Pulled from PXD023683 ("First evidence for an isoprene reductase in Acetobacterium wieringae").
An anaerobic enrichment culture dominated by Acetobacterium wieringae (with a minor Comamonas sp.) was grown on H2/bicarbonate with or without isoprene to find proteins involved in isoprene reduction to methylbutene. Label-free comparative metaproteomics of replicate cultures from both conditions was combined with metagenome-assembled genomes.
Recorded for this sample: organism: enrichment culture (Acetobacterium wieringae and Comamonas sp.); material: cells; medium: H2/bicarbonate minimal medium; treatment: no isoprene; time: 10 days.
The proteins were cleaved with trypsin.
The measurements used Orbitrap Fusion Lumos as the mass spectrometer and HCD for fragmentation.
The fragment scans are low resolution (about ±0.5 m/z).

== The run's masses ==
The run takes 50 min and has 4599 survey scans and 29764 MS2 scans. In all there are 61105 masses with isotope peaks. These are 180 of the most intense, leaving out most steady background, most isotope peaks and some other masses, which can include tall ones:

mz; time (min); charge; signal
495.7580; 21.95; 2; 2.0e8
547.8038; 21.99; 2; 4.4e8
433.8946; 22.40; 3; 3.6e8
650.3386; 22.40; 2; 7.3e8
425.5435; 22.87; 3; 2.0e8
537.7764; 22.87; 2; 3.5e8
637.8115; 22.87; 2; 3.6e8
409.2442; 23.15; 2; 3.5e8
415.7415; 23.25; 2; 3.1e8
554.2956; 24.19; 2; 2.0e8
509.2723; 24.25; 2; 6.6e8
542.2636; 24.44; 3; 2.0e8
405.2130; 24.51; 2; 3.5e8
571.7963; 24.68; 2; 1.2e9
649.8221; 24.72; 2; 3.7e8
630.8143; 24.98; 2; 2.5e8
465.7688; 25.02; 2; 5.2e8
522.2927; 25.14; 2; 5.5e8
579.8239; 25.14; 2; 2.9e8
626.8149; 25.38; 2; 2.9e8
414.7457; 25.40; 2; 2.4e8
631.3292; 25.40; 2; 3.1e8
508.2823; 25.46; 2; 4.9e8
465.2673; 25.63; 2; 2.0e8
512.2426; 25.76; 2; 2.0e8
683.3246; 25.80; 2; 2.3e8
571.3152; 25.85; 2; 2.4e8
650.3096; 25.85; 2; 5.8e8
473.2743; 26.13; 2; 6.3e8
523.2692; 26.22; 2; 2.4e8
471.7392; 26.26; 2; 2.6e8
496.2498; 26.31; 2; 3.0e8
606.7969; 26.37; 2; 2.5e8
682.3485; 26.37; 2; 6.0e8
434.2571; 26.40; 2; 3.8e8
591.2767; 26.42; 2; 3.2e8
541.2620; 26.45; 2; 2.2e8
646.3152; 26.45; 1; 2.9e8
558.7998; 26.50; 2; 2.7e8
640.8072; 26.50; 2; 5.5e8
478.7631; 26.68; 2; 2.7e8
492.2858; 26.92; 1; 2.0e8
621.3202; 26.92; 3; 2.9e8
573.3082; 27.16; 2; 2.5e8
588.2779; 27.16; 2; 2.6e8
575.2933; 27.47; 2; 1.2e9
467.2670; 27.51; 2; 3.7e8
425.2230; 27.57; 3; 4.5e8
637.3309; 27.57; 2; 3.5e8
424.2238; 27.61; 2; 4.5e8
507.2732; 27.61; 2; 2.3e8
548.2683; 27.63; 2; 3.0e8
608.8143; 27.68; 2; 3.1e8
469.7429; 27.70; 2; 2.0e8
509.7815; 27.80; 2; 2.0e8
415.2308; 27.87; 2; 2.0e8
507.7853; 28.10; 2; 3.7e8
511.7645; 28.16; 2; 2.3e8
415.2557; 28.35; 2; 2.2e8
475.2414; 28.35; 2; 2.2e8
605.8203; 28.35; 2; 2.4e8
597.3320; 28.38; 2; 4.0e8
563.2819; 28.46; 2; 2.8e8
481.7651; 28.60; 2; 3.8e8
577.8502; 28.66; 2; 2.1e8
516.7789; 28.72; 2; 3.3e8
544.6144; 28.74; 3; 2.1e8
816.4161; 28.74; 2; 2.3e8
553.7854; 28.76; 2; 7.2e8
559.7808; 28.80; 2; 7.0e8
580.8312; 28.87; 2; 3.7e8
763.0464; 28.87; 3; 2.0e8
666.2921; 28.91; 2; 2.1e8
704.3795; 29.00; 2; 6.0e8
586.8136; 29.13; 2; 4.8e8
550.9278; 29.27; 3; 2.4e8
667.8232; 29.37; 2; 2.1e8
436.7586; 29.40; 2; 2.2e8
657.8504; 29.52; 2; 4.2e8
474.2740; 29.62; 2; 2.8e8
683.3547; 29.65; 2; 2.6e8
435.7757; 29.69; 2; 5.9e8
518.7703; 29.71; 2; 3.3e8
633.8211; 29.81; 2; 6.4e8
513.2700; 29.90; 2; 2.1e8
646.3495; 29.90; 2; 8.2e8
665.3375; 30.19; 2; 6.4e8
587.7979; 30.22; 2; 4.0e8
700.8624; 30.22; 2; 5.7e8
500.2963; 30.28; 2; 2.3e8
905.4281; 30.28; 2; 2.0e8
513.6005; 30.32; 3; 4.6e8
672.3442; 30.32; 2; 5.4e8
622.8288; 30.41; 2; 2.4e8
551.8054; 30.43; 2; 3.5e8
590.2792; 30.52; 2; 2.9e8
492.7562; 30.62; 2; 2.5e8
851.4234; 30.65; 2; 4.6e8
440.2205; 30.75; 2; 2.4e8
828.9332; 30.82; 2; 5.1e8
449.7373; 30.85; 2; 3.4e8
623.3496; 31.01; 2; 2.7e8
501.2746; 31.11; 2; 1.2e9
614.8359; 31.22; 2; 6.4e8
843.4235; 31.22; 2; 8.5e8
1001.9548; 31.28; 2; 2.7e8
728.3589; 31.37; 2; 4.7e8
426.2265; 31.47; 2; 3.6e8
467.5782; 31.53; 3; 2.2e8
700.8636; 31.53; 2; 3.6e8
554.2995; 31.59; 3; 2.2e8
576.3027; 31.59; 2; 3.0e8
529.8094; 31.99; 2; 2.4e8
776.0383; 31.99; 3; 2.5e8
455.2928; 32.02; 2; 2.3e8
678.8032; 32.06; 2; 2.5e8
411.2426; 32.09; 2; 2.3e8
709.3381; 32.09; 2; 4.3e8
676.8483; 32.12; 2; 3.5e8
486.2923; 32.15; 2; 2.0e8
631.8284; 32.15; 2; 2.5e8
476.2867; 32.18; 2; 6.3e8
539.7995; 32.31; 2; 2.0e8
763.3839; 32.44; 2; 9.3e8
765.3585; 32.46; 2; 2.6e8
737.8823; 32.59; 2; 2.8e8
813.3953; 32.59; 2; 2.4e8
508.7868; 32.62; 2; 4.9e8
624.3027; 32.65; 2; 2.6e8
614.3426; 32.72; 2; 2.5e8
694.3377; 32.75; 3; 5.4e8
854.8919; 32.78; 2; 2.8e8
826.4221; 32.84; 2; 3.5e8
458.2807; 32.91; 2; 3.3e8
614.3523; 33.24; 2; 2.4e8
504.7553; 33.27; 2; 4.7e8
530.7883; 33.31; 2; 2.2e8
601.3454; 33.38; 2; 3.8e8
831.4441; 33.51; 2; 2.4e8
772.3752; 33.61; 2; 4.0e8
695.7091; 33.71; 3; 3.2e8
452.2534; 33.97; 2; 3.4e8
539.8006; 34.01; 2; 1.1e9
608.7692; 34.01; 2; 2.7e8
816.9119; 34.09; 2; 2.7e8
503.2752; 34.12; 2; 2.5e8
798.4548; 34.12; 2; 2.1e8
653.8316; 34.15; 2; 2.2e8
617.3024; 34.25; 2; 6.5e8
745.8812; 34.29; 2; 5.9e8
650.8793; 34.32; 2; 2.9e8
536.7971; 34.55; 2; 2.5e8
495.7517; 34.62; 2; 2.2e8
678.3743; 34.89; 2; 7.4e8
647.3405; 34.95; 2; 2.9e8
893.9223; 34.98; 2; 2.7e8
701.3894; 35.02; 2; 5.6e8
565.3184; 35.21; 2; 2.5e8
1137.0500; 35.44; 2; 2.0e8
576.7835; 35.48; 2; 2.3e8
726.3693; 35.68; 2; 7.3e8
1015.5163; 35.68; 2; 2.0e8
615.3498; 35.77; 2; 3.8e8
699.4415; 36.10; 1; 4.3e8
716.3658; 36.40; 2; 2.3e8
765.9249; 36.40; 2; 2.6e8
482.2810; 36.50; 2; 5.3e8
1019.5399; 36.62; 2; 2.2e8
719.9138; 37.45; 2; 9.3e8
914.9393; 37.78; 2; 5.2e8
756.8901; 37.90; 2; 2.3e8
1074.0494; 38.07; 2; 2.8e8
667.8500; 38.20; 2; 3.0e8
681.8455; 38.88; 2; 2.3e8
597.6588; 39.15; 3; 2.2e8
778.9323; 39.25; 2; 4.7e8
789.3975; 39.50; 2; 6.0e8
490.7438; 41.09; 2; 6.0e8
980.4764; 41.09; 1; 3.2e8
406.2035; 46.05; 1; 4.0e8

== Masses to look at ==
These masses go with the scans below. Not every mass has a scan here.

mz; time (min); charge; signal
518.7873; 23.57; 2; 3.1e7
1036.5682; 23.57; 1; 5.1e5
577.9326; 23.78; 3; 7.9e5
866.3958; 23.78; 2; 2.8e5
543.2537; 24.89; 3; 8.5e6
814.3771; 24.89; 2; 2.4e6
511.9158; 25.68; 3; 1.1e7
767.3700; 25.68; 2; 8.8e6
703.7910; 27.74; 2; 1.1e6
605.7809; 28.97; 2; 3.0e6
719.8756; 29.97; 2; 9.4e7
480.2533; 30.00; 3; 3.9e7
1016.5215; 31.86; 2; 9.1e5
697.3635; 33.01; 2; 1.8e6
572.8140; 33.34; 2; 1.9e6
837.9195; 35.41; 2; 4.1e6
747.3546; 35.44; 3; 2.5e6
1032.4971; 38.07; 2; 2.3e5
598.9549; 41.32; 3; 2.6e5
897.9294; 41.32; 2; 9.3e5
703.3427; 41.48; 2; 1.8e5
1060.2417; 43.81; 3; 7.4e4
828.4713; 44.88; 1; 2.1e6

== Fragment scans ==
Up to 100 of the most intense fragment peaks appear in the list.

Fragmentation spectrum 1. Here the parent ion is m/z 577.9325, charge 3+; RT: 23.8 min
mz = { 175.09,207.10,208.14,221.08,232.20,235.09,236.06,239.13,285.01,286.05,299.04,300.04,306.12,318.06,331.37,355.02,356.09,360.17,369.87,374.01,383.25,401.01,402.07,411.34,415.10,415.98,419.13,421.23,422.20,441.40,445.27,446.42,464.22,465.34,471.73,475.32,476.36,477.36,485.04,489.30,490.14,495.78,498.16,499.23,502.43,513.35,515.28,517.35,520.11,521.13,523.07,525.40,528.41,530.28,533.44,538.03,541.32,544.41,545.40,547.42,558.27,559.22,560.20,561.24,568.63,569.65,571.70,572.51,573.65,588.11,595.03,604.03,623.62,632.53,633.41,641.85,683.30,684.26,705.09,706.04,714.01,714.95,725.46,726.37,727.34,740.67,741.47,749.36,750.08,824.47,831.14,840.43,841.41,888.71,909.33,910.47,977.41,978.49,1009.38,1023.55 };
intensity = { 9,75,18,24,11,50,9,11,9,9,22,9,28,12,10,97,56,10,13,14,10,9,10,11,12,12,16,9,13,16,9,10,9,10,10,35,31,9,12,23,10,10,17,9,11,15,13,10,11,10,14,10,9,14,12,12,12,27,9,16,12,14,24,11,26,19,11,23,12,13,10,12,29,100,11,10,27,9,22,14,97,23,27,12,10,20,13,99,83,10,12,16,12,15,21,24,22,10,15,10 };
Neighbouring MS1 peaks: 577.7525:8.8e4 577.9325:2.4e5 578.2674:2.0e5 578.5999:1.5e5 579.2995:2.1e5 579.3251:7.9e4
Proposed peptides:
#1 AYAYGTQHDHLGGEGR (99%)
Fragment assignments: 175.09 [y1 +R] | 232.20 [y2 +G] | 475.32 [y5 +GGE] | 840.43 [y8 +DHL] | 977.41 [y9 +H] | 489.30 [y9++] | 604.03 [y11++ +TQ] | 632.53 [y12++ +G] | 714.01 [y13++ +Y] | 749.36 [y14++ +A] | 831.14 [y15++ +Y] | 235.09 [b2 +AY] | 306.12 [b3 +A] | 207.10 [a2] | 978.49 [y9 M+1]

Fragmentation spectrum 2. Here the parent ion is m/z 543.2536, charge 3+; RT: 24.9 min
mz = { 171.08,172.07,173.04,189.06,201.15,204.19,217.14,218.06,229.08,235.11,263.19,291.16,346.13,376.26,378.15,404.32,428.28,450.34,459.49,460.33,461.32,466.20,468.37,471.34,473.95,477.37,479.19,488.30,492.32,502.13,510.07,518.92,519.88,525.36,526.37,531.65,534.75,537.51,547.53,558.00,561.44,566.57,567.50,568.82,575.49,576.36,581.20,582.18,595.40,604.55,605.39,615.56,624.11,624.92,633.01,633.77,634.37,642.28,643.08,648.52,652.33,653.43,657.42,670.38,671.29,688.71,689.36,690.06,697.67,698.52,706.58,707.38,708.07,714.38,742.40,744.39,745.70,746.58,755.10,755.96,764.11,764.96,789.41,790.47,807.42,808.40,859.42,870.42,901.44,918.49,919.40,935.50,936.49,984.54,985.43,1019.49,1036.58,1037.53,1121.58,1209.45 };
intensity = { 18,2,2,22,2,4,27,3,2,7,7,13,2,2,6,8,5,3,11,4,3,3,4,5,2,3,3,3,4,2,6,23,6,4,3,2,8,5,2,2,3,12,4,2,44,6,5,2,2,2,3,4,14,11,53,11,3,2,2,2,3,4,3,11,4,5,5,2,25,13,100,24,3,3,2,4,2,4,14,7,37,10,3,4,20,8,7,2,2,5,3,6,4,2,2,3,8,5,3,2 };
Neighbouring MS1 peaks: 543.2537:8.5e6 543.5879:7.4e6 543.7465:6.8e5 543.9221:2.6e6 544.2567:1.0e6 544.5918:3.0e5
Proposed peptides:
#1 TDFDLTQHQNHSGK (99%)
Fragment assignments: 204.19 [y2 +GK] | 291.16 [y3 +S] | 428.28 [y4 +H] | 670.38 [y6 +QN] | 807.42 [y7 +H] | 404.32 [y7++] | 935.50 [y8 +Q] | 468.37 [y8++] | 1036.58 [y9 +T] | 518.92 [y9++] | 575.49 [y10++ +L] | 633.01 [y11++ +D] | 706.58 [y12++ +F] | 764.11 [y13++ +D] | 217.14 [b2 +TD] | 479.19 [b4 +FD] | 652.33 [y6-H2O] | 459.49 [y8-H2O++] | 566.57 [y10-H2O++] | 755.10 [y13-H2O++] | 534.75 [b9-H2O++] | 189.06 [a2] | 671.29 [y6 M+1] | 808.40 [y7 M+1] | 936.49 [y8 M+1] | 1037.53 [y9 M+1]

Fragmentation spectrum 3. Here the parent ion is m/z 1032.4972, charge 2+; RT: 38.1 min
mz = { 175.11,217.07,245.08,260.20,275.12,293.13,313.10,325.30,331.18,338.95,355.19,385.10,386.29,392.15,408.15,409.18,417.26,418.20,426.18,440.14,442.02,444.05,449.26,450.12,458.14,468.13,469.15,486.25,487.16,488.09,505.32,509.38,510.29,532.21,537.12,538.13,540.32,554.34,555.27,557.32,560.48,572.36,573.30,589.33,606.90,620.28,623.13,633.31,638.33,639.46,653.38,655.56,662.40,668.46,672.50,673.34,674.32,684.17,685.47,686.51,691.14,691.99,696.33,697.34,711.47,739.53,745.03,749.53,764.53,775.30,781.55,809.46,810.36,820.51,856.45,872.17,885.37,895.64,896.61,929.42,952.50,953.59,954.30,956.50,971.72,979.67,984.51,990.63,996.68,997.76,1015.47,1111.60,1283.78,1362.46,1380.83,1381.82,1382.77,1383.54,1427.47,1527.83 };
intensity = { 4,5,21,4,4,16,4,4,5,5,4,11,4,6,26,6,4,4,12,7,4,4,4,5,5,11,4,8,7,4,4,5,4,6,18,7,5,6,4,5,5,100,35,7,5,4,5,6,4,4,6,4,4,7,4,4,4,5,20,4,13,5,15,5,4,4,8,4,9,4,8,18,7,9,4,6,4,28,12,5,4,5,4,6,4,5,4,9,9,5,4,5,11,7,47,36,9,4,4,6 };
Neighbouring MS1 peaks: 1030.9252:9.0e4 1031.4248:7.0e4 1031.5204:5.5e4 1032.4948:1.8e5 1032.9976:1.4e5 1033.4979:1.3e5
Proposed peptides:
#1 DEYEFPGDDTPIIPGSALK (99%)
Fragment assignments: 260.20 [y2 +LK] | 572.36 [y6] | 685.47 [y7 +I] | 895.64 [y9 +PI] | 996.68 [y10 +T] | 1111.60 [y11 +D] | 1283.78 [y13 +GD] | 1380.83 [y14 +P] | 691.14 [y14++] | 1527.83 [y15 +F] | 764.53 [y15++] | 245.08 [b2 +DE] | 408.15 [b3 +Y] | 537.12 [b4 +E] | 554.34 [y6-H2O] | 668.46 [y7-NH3] | 781.55 [y8-NH3] | 979.67 [y10-NH3] | 217.07 [a2] | 409.18 [b3 M+1] | 538.13 [b4 M+1] | 573.30 [y6 M+1] | 686.51 [y7 M+1] | 896.61 [y9 M+1] | 997.76 [y10 M+1] | 1381.82 [y14 M+1]

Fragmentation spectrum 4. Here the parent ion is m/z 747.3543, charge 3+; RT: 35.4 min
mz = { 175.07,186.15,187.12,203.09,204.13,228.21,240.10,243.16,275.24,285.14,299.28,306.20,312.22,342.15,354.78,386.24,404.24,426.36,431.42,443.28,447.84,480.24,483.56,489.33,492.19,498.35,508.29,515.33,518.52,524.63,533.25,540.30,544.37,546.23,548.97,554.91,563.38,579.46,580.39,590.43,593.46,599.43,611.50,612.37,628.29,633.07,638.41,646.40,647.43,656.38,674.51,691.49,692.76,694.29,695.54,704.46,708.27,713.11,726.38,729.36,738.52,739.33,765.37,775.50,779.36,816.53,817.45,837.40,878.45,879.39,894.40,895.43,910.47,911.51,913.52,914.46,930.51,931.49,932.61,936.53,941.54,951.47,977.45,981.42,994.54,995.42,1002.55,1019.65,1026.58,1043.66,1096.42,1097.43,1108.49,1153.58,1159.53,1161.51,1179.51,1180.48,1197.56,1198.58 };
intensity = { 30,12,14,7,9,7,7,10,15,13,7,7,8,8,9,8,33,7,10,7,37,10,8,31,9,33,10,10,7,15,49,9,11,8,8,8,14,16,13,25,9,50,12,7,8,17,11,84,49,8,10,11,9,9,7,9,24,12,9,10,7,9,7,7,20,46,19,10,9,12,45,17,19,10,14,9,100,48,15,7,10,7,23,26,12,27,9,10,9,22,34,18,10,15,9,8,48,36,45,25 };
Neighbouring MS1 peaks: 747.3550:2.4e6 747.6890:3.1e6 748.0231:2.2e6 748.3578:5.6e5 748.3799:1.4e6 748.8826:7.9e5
Proposed peptides:
#1 AMPAHADTDADTINAVLEEAGK (99%)
Fragment assignments: 204.13 [y2 +GK] | 275.24 [y3 +A] | 404.24 [y4 +E] | 533.25 [y5 +E] | 646.40 [y6 +L] | 816.53 [y8 +AV] | 930.51 [y9 +N] | 1043.66 [y10 +I] | 1019.65 [y20++] | 203.09 [b2 +AM] | 508.29 [b5 +PAH] | 694.29 [b7 +AD] | 981.42 [b10 +TDA] | 1096.42 [b11 +D] | 548.97 [b11++] | 1197.56 [b12 +T] | 599.43 [b12++] | 713.11 [b14++ +IN] | 187.12 [y2-NH3] | 386.24 [y4-H2O] | 628.29 [y6-H2O] | 913.52 [y9-NH3] | 1026.58 [y10-NH3] | 1179.51 [b12-H2O] | 590.43 [b12-H2O++] | 739.33 [b15-H2O++] | 175.07 [a2] | 480.24 [a5] | 186.15 [y2-H2O or b4++] | 817.45 [y8 M+1] | 914.46 [y9-NH3 M+1] | 931.49 [y9 M+1] | 1097.43 [b11 M+1] | 1180.48 [b12-H2O M+1] | 1198.58 [b12 M+1]

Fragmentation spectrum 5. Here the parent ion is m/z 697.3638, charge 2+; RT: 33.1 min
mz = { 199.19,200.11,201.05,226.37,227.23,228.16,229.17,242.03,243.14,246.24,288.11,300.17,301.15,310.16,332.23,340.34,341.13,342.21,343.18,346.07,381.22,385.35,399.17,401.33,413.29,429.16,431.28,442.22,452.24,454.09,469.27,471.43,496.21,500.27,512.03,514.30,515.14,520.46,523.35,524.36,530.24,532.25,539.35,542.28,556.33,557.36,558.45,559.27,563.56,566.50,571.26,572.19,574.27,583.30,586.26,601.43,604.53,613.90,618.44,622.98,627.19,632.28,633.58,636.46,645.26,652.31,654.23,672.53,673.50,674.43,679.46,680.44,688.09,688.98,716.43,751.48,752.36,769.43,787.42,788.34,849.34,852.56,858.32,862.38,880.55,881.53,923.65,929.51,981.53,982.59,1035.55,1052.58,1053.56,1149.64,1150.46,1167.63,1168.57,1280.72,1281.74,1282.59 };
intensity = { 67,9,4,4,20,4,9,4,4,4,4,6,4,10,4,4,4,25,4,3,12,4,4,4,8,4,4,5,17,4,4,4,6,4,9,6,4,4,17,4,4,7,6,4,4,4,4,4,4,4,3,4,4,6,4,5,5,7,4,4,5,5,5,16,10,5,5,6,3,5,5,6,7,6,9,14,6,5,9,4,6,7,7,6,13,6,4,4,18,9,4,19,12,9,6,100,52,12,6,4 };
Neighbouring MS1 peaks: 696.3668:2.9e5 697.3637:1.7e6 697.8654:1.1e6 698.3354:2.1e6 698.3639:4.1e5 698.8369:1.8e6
Proposed peptides:
#1 IIDATEDLAAAYK (99%)
Fragment assignments: 310.16 [y2 +YK] | 381.22 [y3 +A] | 452.24 [y4 +A] | 523.35 [y5 +A] | 636.46 [y6 +L] | 751.48 [y7 +D] | 880.55 [y8 +E] | 981.53 [y9 +T] | 1052.58 [y10 +A] | 1167.63 [y11 +D] | 1280.72 [y12 +I] | 227.23 [b2 +II] | 342.21 [b3 +D] | 413.29 [b4 +A] | 514.30 [b5 +T] | 618.44 [y6-H2O] | 1035.55 [y10-NH3] | 1149.64 [y11-H2O] | 199.19 [a2] | 385.35 [a4] | 524.36 [y5 M+1] | 752.36 [y7 M+1] | 881.53 [y8 M+1] | 982.59 [y9 M+1] | 1053.56 [y10 M+1] | 1150.46 [y11-H2O M+1] | 1168.57 [y11 M+1] | 1281.74 [y12 M+1]

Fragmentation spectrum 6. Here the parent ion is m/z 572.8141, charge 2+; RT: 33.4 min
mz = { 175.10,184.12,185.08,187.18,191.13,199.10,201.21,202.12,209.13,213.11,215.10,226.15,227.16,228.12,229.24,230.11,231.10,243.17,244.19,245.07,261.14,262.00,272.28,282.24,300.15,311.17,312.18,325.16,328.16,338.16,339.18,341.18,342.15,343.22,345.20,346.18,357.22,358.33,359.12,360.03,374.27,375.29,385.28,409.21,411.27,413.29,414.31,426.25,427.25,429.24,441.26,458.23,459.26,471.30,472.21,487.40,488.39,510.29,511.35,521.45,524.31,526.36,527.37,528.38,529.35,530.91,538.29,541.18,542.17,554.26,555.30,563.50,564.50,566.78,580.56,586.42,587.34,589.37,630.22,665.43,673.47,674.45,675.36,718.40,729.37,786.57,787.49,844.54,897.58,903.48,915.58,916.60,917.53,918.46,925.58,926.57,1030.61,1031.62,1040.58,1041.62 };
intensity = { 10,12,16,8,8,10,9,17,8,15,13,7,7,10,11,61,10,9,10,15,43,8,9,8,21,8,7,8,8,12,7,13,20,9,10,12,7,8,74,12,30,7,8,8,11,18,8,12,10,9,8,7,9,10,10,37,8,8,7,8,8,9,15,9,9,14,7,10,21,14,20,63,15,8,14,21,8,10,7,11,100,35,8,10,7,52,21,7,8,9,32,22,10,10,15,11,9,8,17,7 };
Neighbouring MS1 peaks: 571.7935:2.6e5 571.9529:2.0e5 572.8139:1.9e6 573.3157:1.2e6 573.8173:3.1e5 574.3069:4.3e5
Proposed peptides:
#1 NDEISVLINK (99%)
Fragment assignments: 261.14 [y2 +NK] | 374.27 [y3 +I] | 487.40 [y4 +L] | 586.42 [y5 +V] | 673.47 [y6 +S] | 786.57 [y7 +I] | 915.58 [y8 +E] | 458.23 [y8++] | 1030.61 [y9 +D] | 230.11 [b2 +ND] | 359.12 [b3 +E] | 472.21 [b4 +I] | 243.17 [y2-H2O] | 244.19 [y2-NH3] | 357.22 [y3-NH3] | 897.58 [y8-H2O] | 213.11 [b2-NH3] | 341.18 [b3-H2O] | 342.15 [b3-NH3] | 202.12 [a2] | 563.50 [p-H2O++] | 360.03 [b3 M+1] | 375.29 [y3 M+1] | 488.39 [y4 M+1] | 587.34 [y5 M+1] | 674.45 [y6 M+1] | 787.49 [y7 M+1] | 916.60 [y8 M+1]

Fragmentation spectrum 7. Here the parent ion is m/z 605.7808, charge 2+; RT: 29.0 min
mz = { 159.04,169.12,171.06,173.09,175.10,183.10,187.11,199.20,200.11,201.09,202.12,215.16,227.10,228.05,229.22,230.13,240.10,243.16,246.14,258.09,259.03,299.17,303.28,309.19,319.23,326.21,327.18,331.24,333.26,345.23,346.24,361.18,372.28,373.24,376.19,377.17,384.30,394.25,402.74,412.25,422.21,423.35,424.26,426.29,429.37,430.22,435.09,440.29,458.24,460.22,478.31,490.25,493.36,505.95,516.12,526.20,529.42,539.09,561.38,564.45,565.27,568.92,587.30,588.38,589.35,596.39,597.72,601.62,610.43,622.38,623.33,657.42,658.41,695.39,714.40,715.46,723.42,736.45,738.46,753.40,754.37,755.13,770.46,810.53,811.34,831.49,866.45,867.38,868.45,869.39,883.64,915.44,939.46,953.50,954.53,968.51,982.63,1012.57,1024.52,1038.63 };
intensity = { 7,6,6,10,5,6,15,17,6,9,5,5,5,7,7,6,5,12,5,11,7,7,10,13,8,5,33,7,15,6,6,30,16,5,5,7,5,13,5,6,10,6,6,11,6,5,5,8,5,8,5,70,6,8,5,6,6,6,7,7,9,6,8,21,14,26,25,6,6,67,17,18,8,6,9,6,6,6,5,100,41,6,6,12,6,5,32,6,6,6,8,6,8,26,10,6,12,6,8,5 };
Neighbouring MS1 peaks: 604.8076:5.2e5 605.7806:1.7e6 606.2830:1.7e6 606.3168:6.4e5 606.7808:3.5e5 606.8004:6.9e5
Proposed peptides:
#1 EGASIMGSTMAR (99%)
Fragment assignments: 175.10 [y1 +R] | 246.14 [y2 +A] | 478.31 [y4 +TM] | 565.27 [y5 +S] | 622.38 [y6 +G] | 753.40 [y7 +M] | 866.45 [y8 +I] | 953.50 [y9 +S] | 1024.52 [y10 +A] | 187.11 [b2 +EG] | 258.09 [b3 +A] | 345.23 [b4 +S] | 458.24 [b5 +I] | 589.35 [b6 +M] | 460.22 [y4-H2O] | 169.12 [b2-H2O] | 240.10 [b3-H2O] | 327.18 [b4-H2O] | 440.29 [b5-H2O] | 159.04 [a2] | 623.33 [y6 M+1] | 754.37 [y7 M+1] | 867.38 [y8 M+1] | 954.53 [y9 M+1]

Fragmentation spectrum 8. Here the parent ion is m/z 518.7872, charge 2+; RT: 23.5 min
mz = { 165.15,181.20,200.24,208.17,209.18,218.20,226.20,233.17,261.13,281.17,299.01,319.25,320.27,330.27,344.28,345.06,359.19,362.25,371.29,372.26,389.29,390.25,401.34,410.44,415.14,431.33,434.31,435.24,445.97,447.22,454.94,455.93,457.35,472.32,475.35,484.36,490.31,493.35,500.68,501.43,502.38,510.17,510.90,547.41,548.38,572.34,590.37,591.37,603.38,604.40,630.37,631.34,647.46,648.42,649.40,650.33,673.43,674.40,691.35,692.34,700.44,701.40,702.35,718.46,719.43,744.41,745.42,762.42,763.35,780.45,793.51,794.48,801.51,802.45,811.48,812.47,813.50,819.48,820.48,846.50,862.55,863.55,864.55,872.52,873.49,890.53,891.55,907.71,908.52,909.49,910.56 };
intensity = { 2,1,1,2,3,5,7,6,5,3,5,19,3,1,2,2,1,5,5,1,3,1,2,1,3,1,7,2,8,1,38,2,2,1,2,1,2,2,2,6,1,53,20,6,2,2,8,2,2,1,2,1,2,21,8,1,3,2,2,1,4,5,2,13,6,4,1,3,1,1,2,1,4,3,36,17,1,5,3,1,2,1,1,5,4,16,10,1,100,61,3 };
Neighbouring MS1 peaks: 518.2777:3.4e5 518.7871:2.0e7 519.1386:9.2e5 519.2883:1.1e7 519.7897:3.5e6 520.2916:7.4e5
Proposed peptides:
#1 KPYTIDTAK (99%)
Fragment assignments: 218.20 [y2 +AK] | 319.25 [y3 +T] | 434.31 [y4 +D] | 547.41 [y5 +I] | 648.42 [y6 +T] | 811.48 [y7 +Y] | 908.52 [y8 +P] | 454.94 [y8++] | 226.20 [b2 +KP] | 389.29 [b3 +Y] | 603.38 [b5 +TI] | 718.46 [b6 +D] | 819.48 [b7 +T] | 890.53 [b8 +A] | 793.51 [y7-H2O] | 209.18 [b2-NH3] | 371.29 [b3-H2O] | 700.44 [b6-H2O] | 701.40 [b6-NH3] | 801.51 [b7-H2O] | 872.52 [b8-H2O] | 445.97 [b8++ or y8-H2O++] | 510.17 [p-H2O++] | 435.24 [y4 M+1] | 548.38 [y5 M+1] | 649.40 [y6 M+1] | 702.35 [b6-NH3 M+1] | 719.43 [b6 M+1] | 812.47 [y7 M+1] | 820.48 [b7 M+1] | 909.49 [y8 M+1]

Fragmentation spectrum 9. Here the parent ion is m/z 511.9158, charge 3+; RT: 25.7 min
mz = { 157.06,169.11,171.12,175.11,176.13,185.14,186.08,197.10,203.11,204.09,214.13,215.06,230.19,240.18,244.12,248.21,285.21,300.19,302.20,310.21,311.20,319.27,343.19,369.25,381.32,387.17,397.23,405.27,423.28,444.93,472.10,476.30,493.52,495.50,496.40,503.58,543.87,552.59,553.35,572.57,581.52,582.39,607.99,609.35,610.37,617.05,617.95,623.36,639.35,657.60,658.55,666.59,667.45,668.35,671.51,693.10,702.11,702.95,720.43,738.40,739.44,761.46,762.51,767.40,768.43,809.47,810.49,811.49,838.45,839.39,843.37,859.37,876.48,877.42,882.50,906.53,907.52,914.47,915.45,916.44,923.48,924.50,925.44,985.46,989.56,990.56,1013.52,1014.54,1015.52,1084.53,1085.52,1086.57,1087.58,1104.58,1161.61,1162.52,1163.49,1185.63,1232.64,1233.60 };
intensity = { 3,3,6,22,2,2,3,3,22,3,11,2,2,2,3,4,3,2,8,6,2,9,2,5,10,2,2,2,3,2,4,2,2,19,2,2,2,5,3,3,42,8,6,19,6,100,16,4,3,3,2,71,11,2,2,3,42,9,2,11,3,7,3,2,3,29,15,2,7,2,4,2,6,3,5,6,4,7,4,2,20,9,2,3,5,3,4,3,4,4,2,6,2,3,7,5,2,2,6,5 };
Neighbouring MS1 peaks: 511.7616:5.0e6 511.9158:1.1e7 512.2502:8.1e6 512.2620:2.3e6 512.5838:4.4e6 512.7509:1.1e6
Proposed peptides:
#1 MAVAGDLDNRGDATK (99%)
Fragment assignments: 248.21 [y2 +TK] | 319.27 [y3 +A] | 761.46 [y7] | 381.32 [y7++] | 876.48 [y8 +D] | 989.56 [y9 +L] | 495.50 [y9++] | 1104.58 [y10 +D] | 1161.61 [y11 +G] | 581.52 [y11++] | 1232.64 [y12 +A] | 617.05 [y12++] | 666.59 [y13++ +V] | 702.11 [y14++ +A] | 203.11 [b2 +MA] | 302.20 [b3 +V] | 1086.57 [y10-H2O] | 185.14 [b2-H2O] | 175.11 [a2] | 762.51 [y7 M+1] | 877.42 [y8 M+1] | 990.56 [y9 M+1] | 1162.52 [y11 M+1] | 1233.60 [y12 M+1]

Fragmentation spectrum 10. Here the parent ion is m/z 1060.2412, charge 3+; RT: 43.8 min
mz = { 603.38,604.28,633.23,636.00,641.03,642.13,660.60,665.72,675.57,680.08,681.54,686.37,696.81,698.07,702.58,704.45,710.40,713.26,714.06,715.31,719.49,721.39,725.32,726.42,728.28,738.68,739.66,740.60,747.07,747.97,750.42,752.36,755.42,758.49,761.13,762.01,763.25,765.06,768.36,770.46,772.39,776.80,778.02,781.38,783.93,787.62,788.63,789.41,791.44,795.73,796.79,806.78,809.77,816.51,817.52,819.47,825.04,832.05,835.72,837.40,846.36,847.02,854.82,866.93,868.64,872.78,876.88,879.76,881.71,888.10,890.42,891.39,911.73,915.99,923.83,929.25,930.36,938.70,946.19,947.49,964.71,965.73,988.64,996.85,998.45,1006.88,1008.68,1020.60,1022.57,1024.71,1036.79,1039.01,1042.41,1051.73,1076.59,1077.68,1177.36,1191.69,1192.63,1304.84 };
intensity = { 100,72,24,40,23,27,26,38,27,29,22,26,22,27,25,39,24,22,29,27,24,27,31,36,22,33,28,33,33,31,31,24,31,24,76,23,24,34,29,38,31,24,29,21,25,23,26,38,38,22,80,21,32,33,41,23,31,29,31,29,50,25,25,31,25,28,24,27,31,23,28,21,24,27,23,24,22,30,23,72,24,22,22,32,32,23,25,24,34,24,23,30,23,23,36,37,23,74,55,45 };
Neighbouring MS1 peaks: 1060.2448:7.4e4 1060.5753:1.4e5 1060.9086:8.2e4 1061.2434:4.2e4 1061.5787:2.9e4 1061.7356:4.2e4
Proposed peptides:
#1 IAEELGVRPQQVEAAVALLDEGSTVPFIAR (98%)
Fragment assignments: 603.38 [y5] | 702.58 [y6 +V] | 890.42 [y8 +ST] | 947.49 [y9 +G] | 1076.59 [y10 +E] | 1191.69 [y11 +D] | 1304.84 [y12 +L] | 868.64 [b8] | 761.13 [b14++] | 796.79 [b15++ +A] | 846.36 [b16++ +V] | 881.71 [b17++ +A] | 1192.63 [y11 M+1]

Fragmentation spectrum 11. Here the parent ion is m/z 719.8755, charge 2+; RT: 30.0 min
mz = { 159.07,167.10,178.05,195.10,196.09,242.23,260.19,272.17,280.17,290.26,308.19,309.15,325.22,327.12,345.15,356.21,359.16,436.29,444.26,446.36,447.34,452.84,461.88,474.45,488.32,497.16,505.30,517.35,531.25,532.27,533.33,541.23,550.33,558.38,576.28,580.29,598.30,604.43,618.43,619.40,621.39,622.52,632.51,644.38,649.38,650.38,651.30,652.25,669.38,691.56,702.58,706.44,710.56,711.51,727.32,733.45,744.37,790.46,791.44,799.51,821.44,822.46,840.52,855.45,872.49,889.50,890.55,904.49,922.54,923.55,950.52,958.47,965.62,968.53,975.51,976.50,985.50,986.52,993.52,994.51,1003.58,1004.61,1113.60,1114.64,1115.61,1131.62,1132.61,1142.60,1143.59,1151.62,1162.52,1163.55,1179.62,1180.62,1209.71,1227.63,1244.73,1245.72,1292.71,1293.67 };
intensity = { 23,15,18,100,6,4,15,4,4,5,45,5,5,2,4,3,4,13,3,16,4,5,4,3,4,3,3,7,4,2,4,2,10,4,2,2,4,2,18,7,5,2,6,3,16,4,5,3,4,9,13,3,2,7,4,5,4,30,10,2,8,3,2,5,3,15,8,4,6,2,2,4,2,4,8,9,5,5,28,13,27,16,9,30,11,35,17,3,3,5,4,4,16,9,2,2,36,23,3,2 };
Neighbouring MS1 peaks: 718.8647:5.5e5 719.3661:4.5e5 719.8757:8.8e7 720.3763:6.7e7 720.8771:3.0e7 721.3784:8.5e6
Proposed peptides:
#1 GHIQNVGDTAWIK (99%)
Fragment assignments: 260.19 [y2 +IK] | 446.36 [y3 +W] | 517.35 [y4 +A] | 618.43 [y5 +T] | 733.45 [y6 +D] | 790.46 [y7 +G] | 889.50 [y8 +V] | 1003.58 [y9 +N] | 1131.62 [y10 +Q] | 1244.73 [y11 +I] | 691.56 [y12++ +H] | 195.10 [b2 +GH] | 308.19 [b3 +I] | 436.29 [b4 +Q] | 550.33 [b5 +N] | 649.38 [b6 +V] | 706.44 [b7 +G] | 821.44 [b8 +D] | 922.54 [b9 +T] | 993.52 [b10 +A] | 1179.62 [b11 +W] | 1292.71 [b12 +I] | 242.23 [y2-H2O] | 872.49 [y8-NH3] | 985.50 [y9-H2O] | 986.52 [y9-NH3] | 1113.60 [y10-H2O] | 1114.64 [y10-NH3] | 290.26 [b3-H2O] | 533.33 [b5-NH3] | 904.49 [b9-H2O] | 975.51 [b10-H2O] | 976.50 [b10-NH3] | 1162.52 [b11-NH3] | 167.10 [a2] | 280.17 [a3] | 621.39 [a6] | 1151.62 [a11] | 159.07 [Imm-W] | 447.34 [y3 M+1] | 619.40 [y5 M+1] | 650.38 [b6 M+1] | 791.44 [y7 M+1] | 822.46 [b8 M+1] | 890.55 [y8 M+1] | 923.55 [b9 M+1] | 994.51 [b10 M+1] | 1004.61 [y9 M+1] | 1115.61 [y10-NH3 M+1] | 1132.61 [y10 M+1] | 1163.55 [b11-NH3 M+1] | 1180.62 [b11 M+1] | 1245.72 [y11 M+1] | 1293.67 [b12 M+1]

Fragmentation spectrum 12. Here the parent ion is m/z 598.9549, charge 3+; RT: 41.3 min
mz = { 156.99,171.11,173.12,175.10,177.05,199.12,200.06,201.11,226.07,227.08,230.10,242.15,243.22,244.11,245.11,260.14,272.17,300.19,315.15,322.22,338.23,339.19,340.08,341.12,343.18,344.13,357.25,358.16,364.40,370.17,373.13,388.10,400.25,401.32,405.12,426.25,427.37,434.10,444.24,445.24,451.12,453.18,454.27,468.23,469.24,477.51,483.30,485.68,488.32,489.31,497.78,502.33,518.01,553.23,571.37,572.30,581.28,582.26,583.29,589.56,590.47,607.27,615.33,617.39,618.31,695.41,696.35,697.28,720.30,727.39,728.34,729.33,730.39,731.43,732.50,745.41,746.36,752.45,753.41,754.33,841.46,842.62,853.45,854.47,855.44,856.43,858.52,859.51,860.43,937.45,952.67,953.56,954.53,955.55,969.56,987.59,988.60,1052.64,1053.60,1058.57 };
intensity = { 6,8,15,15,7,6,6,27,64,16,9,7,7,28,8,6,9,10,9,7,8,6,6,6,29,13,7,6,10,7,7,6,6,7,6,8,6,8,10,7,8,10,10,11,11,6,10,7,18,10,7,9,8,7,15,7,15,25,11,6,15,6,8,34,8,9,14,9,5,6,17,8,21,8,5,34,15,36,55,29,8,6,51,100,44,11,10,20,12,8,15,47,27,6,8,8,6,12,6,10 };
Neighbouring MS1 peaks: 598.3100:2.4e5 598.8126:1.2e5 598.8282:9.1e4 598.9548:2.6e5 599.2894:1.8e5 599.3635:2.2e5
Proposed peptides:
#1 DNSSGYIAEIQEALER (99%)
Fragment assignments: 175.10 [y1 +R] | 488.32 [y4 +ALE] | 617.39 [y5 +E] | 745.41 [y6 +Q] | 858.52 [y7 +I] | 987.59 [y8 +E] | 1058.57 [y9 +A] | 696.35 [y12++ +GYI] | 230.10 [b2 +DN] | 937.45 [b9] | 400.25 [y3-NH3] | 727.39 [y6-H2O] | 728.34 [y6-NH3] | 841.46 [y7-NH3] | 444.24 [b5-NH3] | 607.27 [b6-NH3] | 720.30 [b7-NH3] | 618.31 [y5 M+1] | 729.33 [y6-NH3 M+1] | 988.60 [y8 M+1]

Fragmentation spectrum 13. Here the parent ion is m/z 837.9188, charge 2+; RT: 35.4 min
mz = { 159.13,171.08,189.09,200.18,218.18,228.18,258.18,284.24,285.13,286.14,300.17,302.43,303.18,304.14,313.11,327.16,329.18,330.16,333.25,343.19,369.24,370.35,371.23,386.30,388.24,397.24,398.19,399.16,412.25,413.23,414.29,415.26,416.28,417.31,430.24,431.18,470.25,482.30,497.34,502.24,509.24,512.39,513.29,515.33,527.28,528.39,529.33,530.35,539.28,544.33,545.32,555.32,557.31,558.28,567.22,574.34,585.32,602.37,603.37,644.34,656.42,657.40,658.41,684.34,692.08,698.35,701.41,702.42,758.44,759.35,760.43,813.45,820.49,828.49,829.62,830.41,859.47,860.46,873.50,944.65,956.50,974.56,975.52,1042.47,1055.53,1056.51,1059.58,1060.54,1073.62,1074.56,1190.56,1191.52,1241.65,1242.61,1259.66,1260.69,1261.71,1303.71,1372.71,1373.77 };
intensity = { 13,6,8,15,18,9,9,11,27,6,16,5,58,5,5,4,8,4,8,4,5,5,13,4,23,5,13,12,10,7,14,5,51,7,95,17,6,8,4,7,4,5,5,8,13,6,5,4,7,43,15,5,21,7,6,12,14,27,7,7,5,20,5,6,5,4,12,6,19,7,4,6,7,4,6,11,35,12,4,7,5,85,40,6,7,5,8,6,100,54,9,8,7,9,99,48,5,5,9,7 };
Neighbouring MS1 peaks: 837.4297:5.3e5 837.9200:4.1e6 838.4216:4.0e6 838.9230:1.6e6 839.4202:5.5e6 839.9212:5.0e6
Proposed peptides:
#1 STNLWVDTTLNPDAK (99%)
Fragment assignments: 218.18 [y2 +AK] | 333.25 [y3 +D] | 430.24 [y4 +P] | 544.33 [y5 +N] | 657.40 [y6 +L] | 758.44 [y7 +T] | 859.47 [y8 +T] | 974.56 [y9 +D] | 1073.62 [y10 +V] | 1259.66 [y11 +W] | 1372.71 [y12 +L] | 189.09 [b2 +ST] | 303.18 [b3 +N] | 416.28 [b4 +L] | 602.37 [b5 +W] | 701.41 [b6 +V] | 200.18 [y2-H2O] | 412.25 [y4-H2O] | 527.28 [y5-NH3] | 956.50 [y9-H2O] | 1055.53 [y10-H2O] | 1241.65 [y11-H2O] | 1242.61 [y11-NH3] | 171.08 [b2-H2O] | 285.13 [b3-H2O] | 398.19 [b4-H2O] | 585.32 [b5-NH3] | 684.34 [b6-NH3] | 388.24 [a4] | 574.34 [a5] | 159.13 [Imm-W] | 417.31 [b4 M+1] | 431.18 [y4 M+1] | 528.39 [y5-NH3 M+1] | 545.32 [y5 M+1] | 603.37 [b5 M+1] | 658.41 [y6 M+1] | 702.42 [b6 M+1] | 759.35 [y7 M+1] | 860.46 [y8 M+1] | 975.52 [y9 M+1] | 1074.56 [y10 M+1] | 1260.69 [y11 M+1] | 1373.77 [y12 M+1]

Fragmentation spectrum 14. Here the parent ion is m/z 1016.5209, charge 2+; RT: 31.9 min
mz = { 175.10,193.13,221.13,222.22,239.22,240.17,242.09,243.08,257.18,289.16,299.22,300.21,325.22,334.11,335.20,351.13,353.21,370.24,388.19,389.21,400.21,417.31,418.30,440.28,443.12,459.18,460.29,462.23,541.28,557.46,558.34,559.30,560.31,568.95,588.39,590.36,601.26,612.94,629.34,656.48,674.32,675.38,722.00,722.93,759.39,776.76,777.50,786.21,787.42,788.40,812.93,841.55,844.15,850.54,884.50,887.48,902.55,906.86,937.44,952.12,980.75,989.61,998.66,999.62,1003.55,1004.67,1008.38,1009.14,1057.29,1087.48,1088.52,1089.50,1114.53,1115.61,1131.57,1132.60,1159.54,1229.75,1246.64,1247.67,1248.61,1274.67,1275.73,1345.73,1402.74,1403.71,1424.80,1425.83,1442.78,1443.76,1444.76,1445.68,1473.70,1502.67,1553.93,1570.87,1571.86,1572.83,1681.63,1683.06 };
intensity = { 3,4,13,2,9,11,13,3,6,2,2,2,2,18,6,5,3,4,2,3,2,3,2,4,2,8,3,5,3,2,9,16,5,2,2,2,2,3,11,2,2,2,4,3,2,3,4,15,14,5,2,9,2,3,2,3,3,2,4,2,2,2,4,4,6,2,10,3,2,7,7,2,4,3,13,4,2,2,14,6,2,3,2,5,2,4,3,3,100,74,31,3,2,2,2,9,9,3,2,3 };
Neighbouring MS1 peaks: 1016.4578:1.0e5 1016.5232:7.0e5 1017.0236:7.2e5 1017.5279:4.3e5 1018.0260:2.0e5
Proposed peptides:
#1 GYLQKPVDQTDLDAAIER (99%)
Fragment assignments: 175.10 [y1 +R] | 417.31 [y3 +IE] | 559.30 [y5 +AA] | 674.32 [y6 +D] | 787.42 [y7 +L] | 902.55 [y8 +D] | 1003.55 [y9 +T] | 1131.57 [y10 +Q] | 1246.64 [y11 +D] | 1345.73 [y12 +V] | 1442.78 [y13 +P] | 722.00 [y13++] | 1570.87 [y14 +K] | 786.21 [y14++] | 221.13 [b2 +GY] | 334.11 [b3 +L] | 462.23 [b4 +Q] | 590.36 [b5 +K] | 1473.70 [b13] | 541.28 [y5-H2O] | 1114.53 [y10-NH3] | 1424.80 [y13-H2O] | 193.13 [a2] | 1008.38 [p-NH3++] | 560.31 [y5 M+1] | 788.40 [y7 M+1] | 1004.67 [y9 M+1] | 1115.61 [y10-NH3 M+1] | 1132.60 [y10 M+1] | 1247.67 [y11 M+1] | 1443.76 [y13 M+1] | 1571.86 [y14 M+1]

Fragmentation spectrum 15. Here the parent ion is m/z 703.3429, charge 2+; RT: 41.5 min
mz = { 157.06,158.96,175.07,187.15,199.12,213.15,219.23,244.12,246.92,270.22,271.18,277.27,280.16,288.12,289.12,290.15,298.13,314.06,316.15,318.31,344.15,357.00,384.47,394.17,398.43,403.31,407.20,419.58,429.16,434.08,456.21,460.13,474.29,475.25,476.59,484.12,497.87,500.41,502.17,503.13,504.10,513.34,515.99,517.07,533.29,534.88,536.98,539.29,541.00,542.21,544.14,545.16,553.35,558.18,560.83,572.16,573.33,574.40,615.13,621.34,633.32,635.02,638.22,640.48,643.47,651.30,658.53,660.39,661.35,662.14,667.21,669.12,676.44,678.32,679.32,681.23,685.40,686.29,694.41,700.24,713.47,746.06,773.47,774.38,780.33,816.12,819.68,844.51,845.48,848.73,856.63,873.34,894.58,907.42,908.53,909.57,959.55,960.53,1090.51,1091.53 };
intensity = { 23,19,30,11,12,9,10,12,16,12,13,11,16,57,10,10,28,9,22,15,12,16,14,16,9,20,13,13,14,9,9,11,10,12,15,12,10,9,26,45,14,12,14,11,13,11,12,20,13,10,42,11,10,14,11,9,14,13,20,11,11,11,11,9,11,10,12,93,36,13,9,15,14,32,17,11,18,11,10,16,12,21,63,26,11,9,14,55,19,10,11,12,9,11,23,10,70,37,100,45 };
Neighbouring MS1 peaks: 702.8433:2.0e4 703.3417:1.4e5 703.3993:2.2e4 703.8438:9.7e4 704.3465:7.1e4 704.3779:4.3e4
Proposed peptides:
#1 EWMDALSAVIDR (98%)
Fragment assignments: 175.07 [y1 +R] | 290.15 [y2 +D] | 403.31 [y3 +I] | 573.33 [y5 +AV] | 660.39 [y6 +S] | 773.47 [y7 +L] | 844.51 [y8 +A] | 959.55 [y9 +D] | 1090.51 [y10 +M] | 316.15 [b2 +EW] | 633.32 [b5 +MDA] | 298.13 [b2-H2O] | 429.16 [b3-H2O] | 544.14 [b4-H2O] | 288.12 [a2] | 694.41 [p-H2O++] | 545.16 [b4-H2O M+1] | 661.35 [y6 M+1] | 774.38 [y7 M+1] | 845.48 [y8 M+1] | 960.53 [y9 M+1] | 1091.53 [y10 M+1]

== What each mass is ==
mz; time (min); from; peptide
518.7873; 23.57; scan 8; KPYTIDTAK
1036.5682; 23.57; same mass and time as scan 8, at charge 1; KPYTIDTAK
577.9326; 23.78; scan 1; AYAYGTQHDHLGGEGR
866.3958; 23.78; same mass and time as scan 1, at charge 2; AYAYGTQHDHLGGEGR
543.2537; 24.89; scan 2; TDFDLTQHQNHSGK
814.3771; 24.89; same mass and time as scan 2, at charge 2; TDFDLTQHQNHSGK
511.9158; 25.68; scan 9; MAVAGDLDNRGDATK
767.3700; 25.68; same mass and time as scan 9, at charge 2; MAVAGDLDNRGDATK
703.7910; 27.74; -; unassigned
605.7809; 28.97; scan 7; EGASIMGSTMAR
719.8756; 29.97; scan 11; GHIQNVGDTAWIK
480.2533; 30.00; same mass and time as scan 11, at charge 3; GHIQNVGDTAWIK
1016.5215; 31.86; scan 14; GYLQKPVDQTDLDAAIER
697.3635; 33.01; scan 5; IIDATEDLAAAYK
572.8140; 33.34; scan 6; NDEISVLINK
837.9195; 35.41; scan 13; STNLWVDTTLNPDAK
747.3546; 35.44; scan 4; AMPAHADTDADTINAVLEEAGK
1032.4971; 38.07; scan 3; DEYEFPGDDTPIIPGSALK
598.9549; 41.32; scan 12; DNSSGYIAEIQEALER
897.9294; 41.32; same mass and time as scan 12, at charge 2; DNSSGYIAEIQEALER
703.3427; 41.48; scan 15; EWMDALSAVIDR
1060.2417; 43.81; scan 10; IAEELGVRPQQVEAAVALLDEGSTVPFIAR
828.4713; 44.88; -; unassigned